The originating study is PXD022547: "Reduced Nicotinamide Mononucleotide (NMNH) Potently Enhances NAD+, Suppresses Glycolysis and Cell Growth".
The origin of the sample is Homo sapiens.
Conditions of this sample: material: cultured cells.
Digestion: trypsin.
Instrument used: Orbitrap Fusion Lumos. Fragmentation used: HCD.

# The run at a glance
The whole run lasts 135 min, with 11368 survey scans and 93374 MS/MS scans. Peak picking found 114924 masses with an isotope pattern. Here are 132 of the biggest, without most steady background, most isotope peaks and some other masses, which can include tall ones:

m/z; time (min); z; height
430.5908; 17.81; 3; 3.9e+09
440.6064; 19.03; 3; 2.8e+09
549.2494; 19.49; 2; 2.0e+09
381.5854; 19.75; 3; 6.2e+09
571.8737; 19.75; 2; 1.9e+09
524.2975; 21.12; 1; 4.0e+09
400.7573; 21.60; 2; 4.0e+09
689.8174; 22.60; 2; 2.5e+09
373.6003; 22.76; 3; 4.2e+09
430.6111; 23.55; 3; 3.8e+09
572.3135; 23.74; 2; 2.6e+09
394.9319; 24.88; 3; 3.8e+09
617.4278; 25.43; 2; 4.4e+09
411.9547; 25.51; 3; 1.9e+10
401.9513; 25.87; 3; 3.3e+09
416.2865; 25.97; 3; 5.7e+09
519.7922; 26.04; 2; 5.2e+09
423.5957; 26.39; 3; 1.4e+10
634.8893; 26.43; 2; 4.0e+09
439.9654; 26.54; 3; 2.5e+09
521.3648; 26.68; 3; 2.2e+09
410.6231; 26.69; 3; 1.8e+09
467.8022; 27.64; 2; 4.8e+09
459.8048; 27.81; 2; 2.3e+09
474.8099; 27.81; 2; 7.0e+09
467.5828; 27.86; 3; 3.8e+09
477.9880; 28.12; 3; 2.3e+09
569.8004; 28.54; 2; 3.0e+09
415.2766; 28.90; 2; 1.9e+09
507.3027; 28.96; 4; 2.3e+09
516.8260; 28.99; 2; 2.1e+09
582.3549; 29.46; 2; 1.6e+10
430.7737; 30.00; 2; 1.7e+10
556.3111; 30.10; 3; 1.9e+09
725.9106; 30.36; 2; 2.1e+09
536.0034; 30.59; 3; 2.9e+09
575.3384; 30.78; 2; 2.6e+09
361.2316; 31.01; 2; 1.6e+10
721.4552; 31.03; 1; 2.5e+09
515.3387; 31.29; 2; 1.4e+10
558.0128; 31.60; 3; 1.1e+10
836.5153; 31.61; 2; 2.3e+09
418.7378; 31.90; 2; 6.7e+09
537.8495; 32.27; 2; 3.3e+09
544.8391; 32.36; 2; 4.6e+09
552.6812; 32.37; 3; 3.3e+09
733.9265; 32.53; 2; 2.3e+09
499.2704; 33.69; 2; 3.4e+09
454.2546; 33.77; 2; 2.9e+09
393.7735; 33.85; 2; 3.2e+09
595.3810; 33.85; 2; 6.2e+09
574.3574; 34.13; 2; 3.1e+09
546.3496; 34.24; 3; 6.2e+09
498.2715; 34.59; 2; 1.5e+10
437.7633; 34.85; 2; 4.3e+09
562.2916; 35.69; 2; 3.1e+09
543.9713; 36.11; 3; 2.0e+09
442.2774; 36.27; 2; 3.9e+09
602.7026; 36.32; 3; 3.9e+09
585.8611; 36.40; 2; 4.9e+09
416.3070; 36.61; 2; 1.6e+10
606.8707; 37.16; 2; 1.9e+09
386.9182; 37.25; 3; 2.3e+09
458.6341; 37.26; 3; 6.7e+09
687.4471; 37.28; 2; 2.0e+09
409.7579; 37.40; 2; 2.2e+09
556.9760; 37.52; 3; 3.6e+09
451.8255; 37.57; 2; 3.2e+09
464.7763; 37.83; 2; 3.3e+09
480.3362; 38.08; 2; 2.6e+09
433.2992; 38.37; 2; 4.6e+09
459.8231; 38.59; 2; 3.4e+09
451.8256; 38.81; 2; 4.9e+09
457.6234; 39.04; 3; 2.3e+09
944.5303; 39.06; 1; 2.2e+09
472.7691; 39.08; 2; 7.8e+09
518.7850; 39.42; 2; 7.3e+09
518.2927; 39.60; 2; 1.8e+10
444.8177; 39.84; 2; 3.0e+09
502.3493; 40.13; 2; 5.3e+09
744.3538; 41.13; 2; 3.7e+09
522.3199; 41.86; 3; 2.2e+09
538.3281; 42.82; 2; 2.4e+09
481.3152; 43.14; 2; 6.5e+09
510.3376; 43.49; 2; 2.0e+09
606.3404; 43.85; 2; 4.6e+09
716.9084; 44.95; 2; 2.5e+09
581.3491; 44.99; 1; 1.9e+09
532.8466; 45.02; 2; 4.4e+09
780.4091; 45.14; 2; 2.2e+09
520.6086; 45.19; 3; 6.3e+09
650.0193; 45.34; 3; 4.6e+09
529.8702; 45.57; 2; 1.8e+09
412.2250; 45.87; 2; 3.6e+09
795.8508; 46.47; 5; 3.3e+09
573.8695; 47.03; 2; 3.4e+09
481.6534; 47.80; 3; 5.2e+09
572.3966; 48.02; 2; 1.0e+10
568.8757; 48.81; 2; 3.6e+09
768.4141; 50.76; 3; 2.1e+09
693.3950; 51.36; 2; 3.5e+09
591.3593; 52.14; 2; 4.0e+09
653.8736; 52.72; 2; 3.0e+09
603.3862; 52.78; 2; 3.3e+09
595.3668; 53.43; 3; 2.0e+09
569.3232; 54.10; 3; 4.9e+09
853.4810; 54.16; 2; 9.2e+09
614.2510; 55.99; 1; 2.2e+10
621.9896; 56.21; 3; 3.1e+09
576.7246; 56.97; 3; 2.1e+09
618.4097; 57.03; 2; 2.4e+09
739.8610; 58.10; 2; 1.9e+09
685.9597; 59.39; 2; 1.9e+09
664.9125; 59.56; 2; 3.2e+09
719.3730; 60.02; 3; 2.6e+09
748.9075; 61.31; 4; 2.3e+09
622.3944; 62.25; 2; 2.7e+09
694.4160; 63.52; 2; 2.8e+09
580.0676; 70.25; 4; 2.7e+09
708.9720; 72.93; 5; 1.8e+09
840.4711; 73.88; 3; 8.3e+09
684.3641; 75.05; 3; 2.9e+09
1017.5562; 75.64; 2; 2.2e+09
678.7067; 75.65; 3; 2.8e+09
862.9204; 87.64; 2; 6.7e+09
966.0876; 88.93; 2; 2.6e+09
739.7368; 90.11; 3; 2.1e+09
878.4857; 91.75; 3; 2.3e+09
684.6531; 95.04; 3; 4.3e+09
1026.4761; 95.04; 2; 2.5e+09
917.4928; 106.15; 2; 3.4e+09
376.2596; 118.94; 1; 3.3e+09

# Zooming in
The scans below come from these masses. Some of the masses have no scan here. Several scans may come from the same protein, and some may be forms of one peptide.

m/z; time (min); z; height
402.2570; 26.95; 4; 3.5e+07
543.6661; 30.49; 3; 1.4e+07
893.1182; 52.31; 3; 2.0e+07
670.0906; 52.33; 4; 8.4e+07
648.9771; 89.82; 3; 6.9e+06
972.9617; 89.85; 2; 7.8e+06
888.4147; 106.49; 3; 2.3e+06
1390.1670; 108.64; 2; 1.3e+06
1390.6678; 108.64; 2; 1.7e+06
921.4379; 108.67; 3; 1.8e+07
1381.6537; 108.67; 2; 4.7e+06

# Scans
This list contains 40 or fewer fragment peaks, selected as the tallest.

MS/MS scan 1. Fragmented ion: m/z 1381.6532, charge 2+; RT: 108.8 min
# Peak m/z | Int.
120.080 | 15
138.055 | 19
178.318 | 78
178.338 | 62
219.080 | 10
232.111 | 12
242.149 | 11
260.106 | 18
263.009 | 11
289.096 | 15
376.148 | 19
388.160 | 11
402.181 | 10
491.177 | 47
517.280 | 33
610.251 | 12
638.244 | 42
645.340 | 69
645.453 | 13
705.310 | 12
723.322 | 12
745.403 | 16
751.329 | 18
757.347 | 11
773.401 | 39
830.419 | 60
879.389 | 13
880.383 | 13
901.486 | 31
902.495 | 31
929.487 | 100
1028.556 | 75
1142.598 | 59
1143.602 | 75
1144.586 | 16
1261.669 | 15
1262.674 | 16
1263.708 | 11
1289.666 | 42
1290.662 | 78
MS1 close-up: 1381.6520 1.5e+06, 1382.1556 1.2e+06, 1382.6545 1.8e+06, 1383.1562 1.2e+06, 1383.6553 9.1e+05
Assignments: {"y6": 723.32, "b3 +(tmt)-DTA": 517.28, "b4 +Q": 645.34, "b5 +Q": 773.40, "b6 +G": 830.42, "b7 +V": 929.49, "b8 +V": 1028.56, "b9 +N": 1142.60, "b10 +F": 1289.67, "y6-H2O": 705.31, "a5": 745.40, "a10": 1261.67, "int(MS)": 219.08, "int(C(cam)V-CO)": 232.11, "int(IQ)": 242.15, "int(C(cam)V)": 260.11, "int(QC(cam))": 289.10, "int(PYD)": 376.15, "int(IQC(cam))": 402.18, "int(PYDD)": 491.18, "int(PYDDF)": 638.24, "int(PYDDFI)": 751.33, "imm(F)": 120.08, "b9 iso1": 1143.60, "a10 iso1": 1262.67}
Peptide call: (tmt)-DTAQQGVVNFPYDDFIQC(cam)VMSV (90%)
From: Sorcin (SRI, P30626)

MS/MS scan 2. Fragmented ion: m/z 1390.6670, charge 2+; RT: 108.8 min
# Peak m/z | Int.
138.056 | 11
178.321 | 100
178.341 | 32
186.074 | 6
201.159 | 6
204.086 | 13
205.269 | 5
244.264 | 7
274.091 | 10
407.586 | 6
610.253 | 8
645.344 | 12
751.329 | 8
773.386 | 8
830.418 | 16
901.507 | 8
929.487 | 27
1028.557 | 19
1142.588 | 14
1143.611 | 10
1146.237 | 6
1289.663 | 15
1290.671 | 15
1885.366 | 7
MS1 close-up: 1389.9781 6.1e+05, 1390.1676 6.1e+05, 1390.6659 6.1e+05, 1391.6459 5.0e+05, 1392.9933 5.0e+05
Assignments: {"b4": 645.34, "b5 +Q": 773.39, "b6 +G": 830.42, "b7 +V": 929.49, "b8 +V": 1028.56, "b9 +N": 1142.59, "b10 +F": 1289.66, "int(PYDDFI)": 751.33, "b10 iso1": 1290.67}
Peptide call: (tmt)-DTAQQGVVNFPYDDFIQC(cam)VM(ox)SV selected as M+2 (85%)
From: Sorcin (SRI, P30626)

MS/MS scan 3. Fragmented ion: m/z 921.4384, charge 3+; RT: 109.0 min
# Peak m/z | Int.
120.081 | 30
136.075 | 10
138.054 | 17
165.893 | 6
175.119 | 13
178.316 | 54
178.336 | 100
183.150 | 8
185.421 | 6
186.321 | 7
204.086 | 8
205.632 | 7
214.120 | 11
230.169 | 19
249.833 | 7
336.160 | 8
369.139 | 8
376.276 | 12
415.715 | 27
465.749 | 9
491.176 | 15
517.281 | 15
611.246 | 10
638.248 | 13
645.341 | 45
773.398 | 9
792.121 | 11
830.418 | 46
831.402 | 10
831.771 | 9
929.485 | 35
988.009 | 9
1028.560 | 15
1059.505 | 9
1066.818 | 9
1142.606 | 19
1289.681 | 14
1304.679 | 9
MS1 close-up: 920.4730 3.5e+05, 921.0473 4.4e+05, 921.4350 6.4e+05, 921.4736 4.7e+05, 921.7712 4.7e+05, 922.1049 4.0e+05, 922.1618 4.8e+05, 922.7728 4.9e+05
Same neutral mass as scan 1, in a different charge state and at about the same time. Recurring here: that scan's b3, b4, b5, b6, b7, b8, b9 and b10.
Assignments: {"y3 +MSV": 336.16, "b3 +(tmt)-DTA": 517.28, "b4 +Q": 645.34, "b5 +Q": 773.40, "b6 +G": 830.42, "b7 +V": 929.49, "b8 +V": 1028.56, "b9 +N": 1142.61, "b10 +F": 1289.68, "int(PYDD)": 491.18, "int(PYDDF)": 638.25, "imm(F)": 120.08, "imm(Y)": 136.08, "whole tag": 230.17}
Peptide call: (tmt)-DTAQQGVVNFPYDDFIQC(cam)VMSV (90%)
From: Sorcin (SRI, P30626)

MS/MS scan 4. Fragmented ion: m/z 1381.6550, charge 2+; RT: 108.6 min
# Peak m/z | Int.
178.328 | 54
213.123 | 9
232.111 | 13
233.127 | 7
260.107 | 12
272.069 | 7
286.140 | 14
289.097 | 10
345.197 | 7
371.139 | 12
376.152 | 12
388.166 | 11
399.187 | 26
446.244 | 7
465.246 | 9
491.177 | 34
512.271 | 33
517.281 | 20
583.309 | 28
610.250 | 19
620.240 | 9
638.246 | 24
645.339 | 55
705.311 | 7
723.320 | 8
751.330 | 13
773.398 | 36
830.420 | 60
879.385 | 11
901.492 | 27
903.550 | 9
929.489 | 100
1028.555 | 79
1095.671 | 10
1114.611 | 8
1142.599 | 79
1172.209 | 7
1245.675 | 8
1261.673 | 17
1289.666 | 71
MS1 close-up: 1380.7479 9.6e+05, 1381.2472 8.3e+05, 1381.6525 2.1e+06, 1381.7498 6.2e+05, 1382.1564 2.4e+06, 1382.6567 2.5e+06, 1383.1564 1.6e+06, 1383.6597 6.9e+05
The same neutral mass as scan 3, in a different charge state and at about the same time. The peaks in common include that scan's b3, b4, b5, b6, b7, b8, b9 and b10.
Assignments: {"y6": 723.32, "b1 +(tmt)-D": 345.20, "b2 +T": 446.24, "b3 +A": 517.28, "b4 +Q": 645.34, "b5 +Q": 773.40, "b6 +G": 830.42, "b7 +V": 929.49, "b8 +V": 1028.56, "b9 +N": 1142.60, "b10 +F": 1289.67, "y6-H2O": 705.31, "a7": 901.49, "a9": 1114.61, "a10": 1261.67, "int(C(cam)V-CO)": 232.11, "int(C(cam)V)": 260.11, "int(QC(cam))": 289.10, "int(PYD)": 376.15, "int(QC(cam)V)": 388.17, "int(PYDD)": 491.18, "int(PYDDF)": 638.25, "int(PYDDFI)": 751.33}
Peptide call: (tmt)-DTAQQGVVNFPYDDFIQC(cam)VMSV (99%)
From: Sorcin (SRI, P30626)

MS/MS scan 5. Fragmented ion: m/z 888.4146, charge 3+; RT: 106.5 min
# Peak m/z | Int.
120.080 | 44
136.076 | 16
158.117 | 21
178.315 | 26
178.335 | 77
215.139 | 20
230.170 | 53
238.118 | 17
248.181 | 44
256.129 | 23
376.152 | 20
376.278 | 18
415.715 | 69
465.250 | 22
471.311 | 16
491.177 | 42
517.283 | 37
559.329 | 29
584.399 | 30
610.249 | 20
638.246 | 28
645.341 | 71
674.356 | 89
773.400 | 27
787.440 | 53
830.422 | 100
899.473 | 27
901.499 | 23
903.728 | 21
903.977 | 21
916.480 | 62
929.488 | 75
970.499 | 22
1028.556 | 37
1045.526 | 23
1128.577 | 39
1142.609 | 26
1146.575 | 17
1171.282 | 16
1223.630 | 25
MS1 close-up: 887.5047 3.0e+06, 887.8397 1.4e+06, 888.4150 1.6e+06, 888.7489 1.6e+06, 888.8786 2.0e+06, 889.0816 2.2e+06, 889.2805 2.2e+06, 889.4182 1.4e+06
Relative to scan 1, the neutral mass is about 99.07 Da lighter. Recurring here: that scan's b3, b4, b5, b6, b7, b8 and b9.
Assignments: {"b3 +(tmt)-DTA": 517.28, "b4 +Q": 645.34, "b5 +Q": 773.40, "b6 +G": 830.42, "b7 +V": 929.49, "b8 +V": 1028.56, "b9 +N": 1142.61, "a7": 901.50, "int(PYD)": 376.15, "int(PYDD)": 491.18, "int(PYDDF)": 638.25, "imm(F)": 120.08, "imm(Y)": 136.08, "whole tag": 230.17}
Peptide call: (tmt)-DTAQQGVVNFPYDDFIQC(cam)VMS (90%)
From: Sorcin (SRI, P30626)

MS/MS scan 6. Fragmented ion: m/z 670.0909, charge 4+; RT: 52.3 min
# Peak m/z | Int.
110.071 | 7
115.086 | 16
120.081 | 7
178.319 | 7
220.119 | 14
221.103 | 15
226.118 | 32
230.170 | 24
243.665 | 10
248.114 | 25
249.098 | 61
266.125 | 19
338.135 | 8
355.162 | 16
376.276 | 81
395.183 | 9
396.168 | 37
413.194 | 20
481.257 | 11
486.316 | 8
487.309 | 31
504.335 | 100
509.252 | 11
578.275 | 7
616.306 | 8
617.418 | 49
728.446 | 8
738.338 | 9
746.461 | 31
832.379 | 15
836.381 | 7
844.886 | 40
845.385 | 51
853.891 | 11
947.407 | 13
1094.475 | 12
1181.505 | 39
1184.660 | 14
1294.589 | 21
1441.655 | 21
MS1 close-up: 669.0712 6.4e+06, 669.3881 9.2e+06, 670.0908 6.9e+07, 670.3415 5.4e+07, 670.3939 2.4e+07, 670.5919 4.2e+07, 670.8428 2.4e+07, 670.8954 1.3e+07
Assignments: {"y1 +K(tmt)": 376.28, "y2 +Q": 504.34, "y3 +L": 617.42, "y4 +E": 746.46, "b2 +QH": 266.13, "b3 +F": 413.19, "b15++": 853.89, "y2-NH3": 487.31, "y4-H2O": 728.45, "b2-H2O": 248.11, "b2-NH3": 249.10, "b3-H2O": 395.18, "b3-NH3": 396.17, "b4-NH3": 509.25, "b13-NH3++": 738.34, "b15-H2O++": 844.89, "b15-NH3++": 845.39, "int(PQ)": 226.12, "int(PQE)": 355.16, "imm(H)": 110.07, "imm(F)": 120.08, "whole tag": 230.17}
Peptide call: QHFISFDTDRSGTVDPQELQK(tmt) (90%)
From: Sorcin (SRI, P30626)

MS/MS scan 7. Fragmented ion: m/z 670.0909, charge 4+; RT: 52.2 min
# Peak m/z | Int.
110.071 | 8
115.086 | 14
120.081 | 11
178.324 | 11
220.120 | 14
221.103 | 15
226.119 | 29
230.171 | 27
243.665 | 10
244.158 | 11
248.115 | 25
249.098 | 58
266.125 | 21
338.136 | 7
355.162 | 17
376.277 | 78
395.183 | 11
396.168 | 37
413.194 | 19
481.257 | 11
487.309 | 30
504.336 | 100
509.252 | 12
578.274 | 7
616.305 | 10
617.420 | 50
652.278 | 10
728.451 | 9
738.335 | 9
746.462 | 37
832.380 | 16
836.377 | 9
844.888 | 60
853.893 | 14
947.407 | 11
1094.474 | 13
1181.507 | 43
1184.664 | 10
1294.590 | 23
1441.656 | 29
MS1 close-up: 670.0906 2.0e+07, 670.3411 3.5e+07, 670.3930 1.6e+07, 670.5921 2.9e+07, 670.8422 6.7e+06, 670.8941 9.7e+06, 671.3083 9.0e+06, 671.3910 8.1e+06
Same precursor as scan 6 and at about the same time. The peaks in common include that scan's b2, b3, b15++, y1, y2, y3 and y4.
Assignments: {"y1 +K(tmt)": 376.28, "y2 +Q": 504.34, "y3 +L": 617.42, "y4 +E": 746.46, "b2 +QH": 266.13, "b3 +F": 413.19, "b15++": 853.89, "y2-NH3": 487.31, "y2-NH3++": 244.16, "y4-H2O": 728.45, "b2-H2O": 248.12, "b2-NH3": 249.10, "b3-H2O": 395.18, "b3-NH3": 396.17, "b4-NH3": 509.25, "b13-NH3++": 738.34, "b15-H2O++": 844.89, "int(PQ)": 226.12, "int(PQE)": 355.16, "imm(H)": 110.07, "imm(F)": 120.08, "whole tag": 230.17}
Peptide call: QHFISFDTDRSGTVDPQELQK(tmt) (90%)
From: Sorcin (SRI, P30626)

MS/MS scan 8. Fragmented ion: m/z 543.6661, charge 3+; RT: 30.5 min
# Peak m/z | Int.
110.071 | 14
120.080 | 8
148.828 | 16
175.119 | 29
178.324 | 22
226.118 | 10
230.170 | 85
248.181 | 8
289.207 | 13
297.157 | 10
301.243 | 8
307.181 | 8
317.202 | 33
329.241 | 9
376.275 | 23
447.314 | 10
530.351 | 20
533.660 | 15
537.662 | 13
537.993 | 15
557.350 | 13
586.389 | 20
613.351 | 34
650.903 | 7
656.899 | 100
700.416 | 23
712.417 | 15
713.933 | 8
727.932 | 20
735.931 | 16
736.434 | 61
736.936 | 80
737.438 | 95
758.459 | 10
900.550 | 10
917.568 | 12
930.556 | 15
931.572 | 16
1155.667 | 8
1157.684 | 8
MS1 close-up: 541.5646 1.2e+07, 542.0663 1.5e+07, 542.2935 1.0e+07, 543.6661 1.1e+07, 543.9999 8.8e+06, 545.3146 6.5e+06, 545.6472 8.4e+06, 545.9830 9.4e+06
Assignments: {"y1 +R": 175.12, "y6": 917.57, "y10++": 656.90, "b1 +(tmt)-S": 317.20, "b4 +PQA": 613.35, "b5 +V": 712.42, "b10++": 727.93, "y3-NH3": 586.39, "y6-NH3": 900.55, "a1": 289.21, "p-H2O+++": 537.66, "p-NH3+++": 537.99, "int(PQA)": 297.16, "whole tag": 230.17}
Peptide call: (tmt)-SPQAVNSIAK(tmt)R (60%)
From: Sorcin (SRI, P30626), if the peptide is right

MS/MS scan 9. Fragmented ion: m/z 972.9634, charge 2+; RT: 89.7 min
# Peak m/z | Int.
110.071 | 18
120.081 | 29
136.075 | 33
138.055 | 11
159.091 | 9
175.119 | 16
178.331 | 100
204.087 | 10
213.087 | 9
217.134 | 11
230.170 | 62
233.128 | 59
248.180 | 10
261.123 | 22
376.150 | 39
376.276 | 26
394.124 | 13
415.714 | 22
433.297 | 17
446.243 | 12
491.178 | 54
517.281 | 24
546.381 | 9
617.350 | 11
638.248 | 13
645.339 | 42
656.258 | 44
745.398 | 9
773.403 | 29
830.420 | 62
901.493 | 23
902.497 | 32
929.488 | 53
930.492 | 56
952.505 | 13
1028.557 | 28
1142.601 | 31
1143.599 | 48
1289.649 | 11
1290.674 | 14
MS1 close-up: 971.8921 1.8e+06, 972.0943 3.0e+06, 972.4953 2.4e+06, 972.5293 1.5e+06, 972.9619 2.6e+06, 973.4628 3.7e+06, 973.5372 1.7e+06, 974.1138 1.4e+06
Relative to scan 5, this peptide measures about 718.31 Da lighter. Recurring here: that scan's b3, b4, b5, b6, b7, b8 and b9.
Assignments: {"y5": 656.26, "b2 +(tmt)-DT": 446.24, "b3 +A": 517.28, "b4 +Q": 645.34, "b5 +Q": 773.40, "b6 +G": 830.42, "b7 +V": 929.49, "b8 +V": 1028.56, "b9 +N": 1142.60, "y5-H2O": 638.25, "a4": 617.35, "a7": 901.49, "int(PYD)": 376.15, "int(YDD)": 394.12, "int(PYDD)": 491.18, "imm(F)": 120.08, "imm(Y)": 136.08, "whole tag": 230.17, "b7 iso1": 930.49}
Peptide call: (tmt)-DTAQQGVVNFPYDDF (99%)
From: Sorcin (SRI, P30626)

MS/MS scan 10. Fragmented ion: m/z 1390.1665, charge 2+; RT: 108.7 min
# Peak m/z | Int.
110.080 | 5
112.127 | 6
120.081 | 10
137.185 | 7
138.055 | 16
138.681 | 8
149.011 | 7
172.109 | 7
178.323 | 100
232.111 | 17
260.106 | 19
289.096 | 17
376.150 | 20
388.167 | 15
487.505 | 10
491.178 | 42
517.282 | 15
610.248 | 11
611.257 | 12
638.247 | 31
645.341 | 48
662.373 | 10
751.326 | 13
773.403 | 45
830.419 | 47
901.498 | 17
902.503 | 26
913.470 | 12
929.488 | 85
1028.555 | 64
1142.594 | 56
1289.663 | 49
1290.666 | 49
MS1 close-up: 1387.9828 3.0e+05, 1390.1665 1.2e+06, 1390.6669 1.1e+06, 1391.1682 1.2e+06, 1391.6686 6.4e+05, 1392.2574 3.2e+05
Assignments: {"y5": 611.26, "b3 +(tmt)-DTA": 517.28, "b4 +Q": 645.34, "b5 +Q": 773.40, "b6 +G": 830.42, "b7 +V": 929.49, "b8 +V": 1028.56, "b9 +N": 1142.59, "b10 +F": 1289.66, "a7": 901.50, "int(C(cam)V-CO)": 232.11, "int(C(cam)V)": 260.11, "int(QC(cam))": 289.10, "int(PYD)": 376.15, "int(QC(cam)V)": 388.17, "int(PYDD)": 491.18, "int(PYDDF)": 638.25, "int(PYDDFI)": 751.33, "imm(F)": 120.08, "a7 iso1": 902.50, "b10 iso1": 1290.67}
Peptide call: (tmt)-DTAQQGVVNFPYDDFIQC(cam)VM(ox)SV selected as M+1 (90%)
From: Sorcin (SRI, P30626)

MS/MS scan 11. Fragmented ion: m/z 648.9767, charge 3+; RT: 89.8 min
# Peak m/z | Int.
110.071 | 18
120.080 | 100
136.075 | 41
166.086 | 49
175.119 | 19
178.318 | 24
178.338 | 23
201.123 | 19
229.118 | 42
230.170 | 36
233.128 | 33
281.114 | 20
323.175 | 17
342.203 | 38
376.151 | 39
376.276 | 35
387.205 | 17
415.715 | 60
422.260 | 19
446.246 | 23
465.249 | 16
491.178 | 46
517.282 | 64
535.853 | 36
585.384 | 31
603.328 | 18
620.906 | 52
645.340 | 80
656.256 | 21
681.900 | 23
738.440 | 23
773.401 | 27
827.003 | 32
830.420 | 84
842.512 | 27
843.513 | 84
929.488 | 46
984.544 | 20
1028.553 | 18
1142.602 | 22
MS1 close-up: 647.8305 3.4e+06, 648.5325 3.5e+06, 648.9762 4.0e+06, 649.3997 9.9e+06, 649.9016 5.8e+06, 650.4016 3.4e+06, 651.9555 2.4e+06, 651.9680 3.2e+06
The same neutral mass as scan 9, at another charge and at about the same time. Recurring here: that scan's b3, b4, b5, b6, b7, b8, b9 and y5.
Assignments: {"y1 +F": 166.09, "y2 +D": 281.11, "y5 +PYD": 656.26, "b2 +(tmt)-DT": 446.25, "b3 +A": 517.28, "b4 +Q": 645.34, "b5 +Q": 773.40, "b6 +G": 830.42, "b7 +V": 929.49, "b8 +V": 1028.55, "b9 +N": 1142.60, "int(PYD)": 376.15, "int(PYDD)": 491.18, "imm(F)": 120.08, "imm(Y)": 136.08, "whole tag": 230.17}
Peptide call: (tmt)-DTAQQGVVNFPYDDF (99%)
From: Sorcin (SRI, P30626)

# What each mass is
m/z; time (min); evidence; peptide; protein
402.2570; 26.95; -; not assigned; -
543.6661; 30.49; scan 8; (tmt)-SPQAVNSIAK(tmt)R (uncertain); SRI, if the peptide is right
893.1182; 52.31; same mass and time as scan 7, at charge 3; QHFISFDTDRSGTVDPQELQK(tmt); SRI
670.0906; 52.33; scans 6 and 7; QHFISFDTDRSGTVDPQELQK(tmt); SRI
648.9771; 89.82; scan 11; (tmt)-DTAQQGVVNFPYDDF; SRI
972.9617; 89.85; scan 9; (tmt)-DTAQQGVVNFPYDDF; SRI
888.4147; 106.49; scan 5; (tmt)-DTAQQGVVNFPYDDFIQC(cam)VMS; SRI
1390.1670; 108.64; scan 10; (tmt)-DTAQQGVVNFPYDDFIQC(cam)VM(ox)SV selected as M+1; SRI
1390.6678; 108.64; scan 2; (tmt)-DTAQQGVVNFPYDDFIQC(cam)VM(ox)SV selected as M+2; SRI
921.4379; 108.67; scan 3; (tmt)-DTAQQGVVNFPYDDFIQC(cam)VMSV; SRI
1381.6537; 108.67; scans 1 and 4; (tmt)-DTAQQGVVNFPYDDFIQC(cam)VMSV; SRI

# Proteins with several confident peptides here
- Scans 1, 2, 3, 4, 5, 6, 7, 9, 10 and 11: 4 peptides of Sorcin (SRI, P30626). These scans cover residues 107-127 and 177-198 of its 198 residues. Scan 8 may belong here too.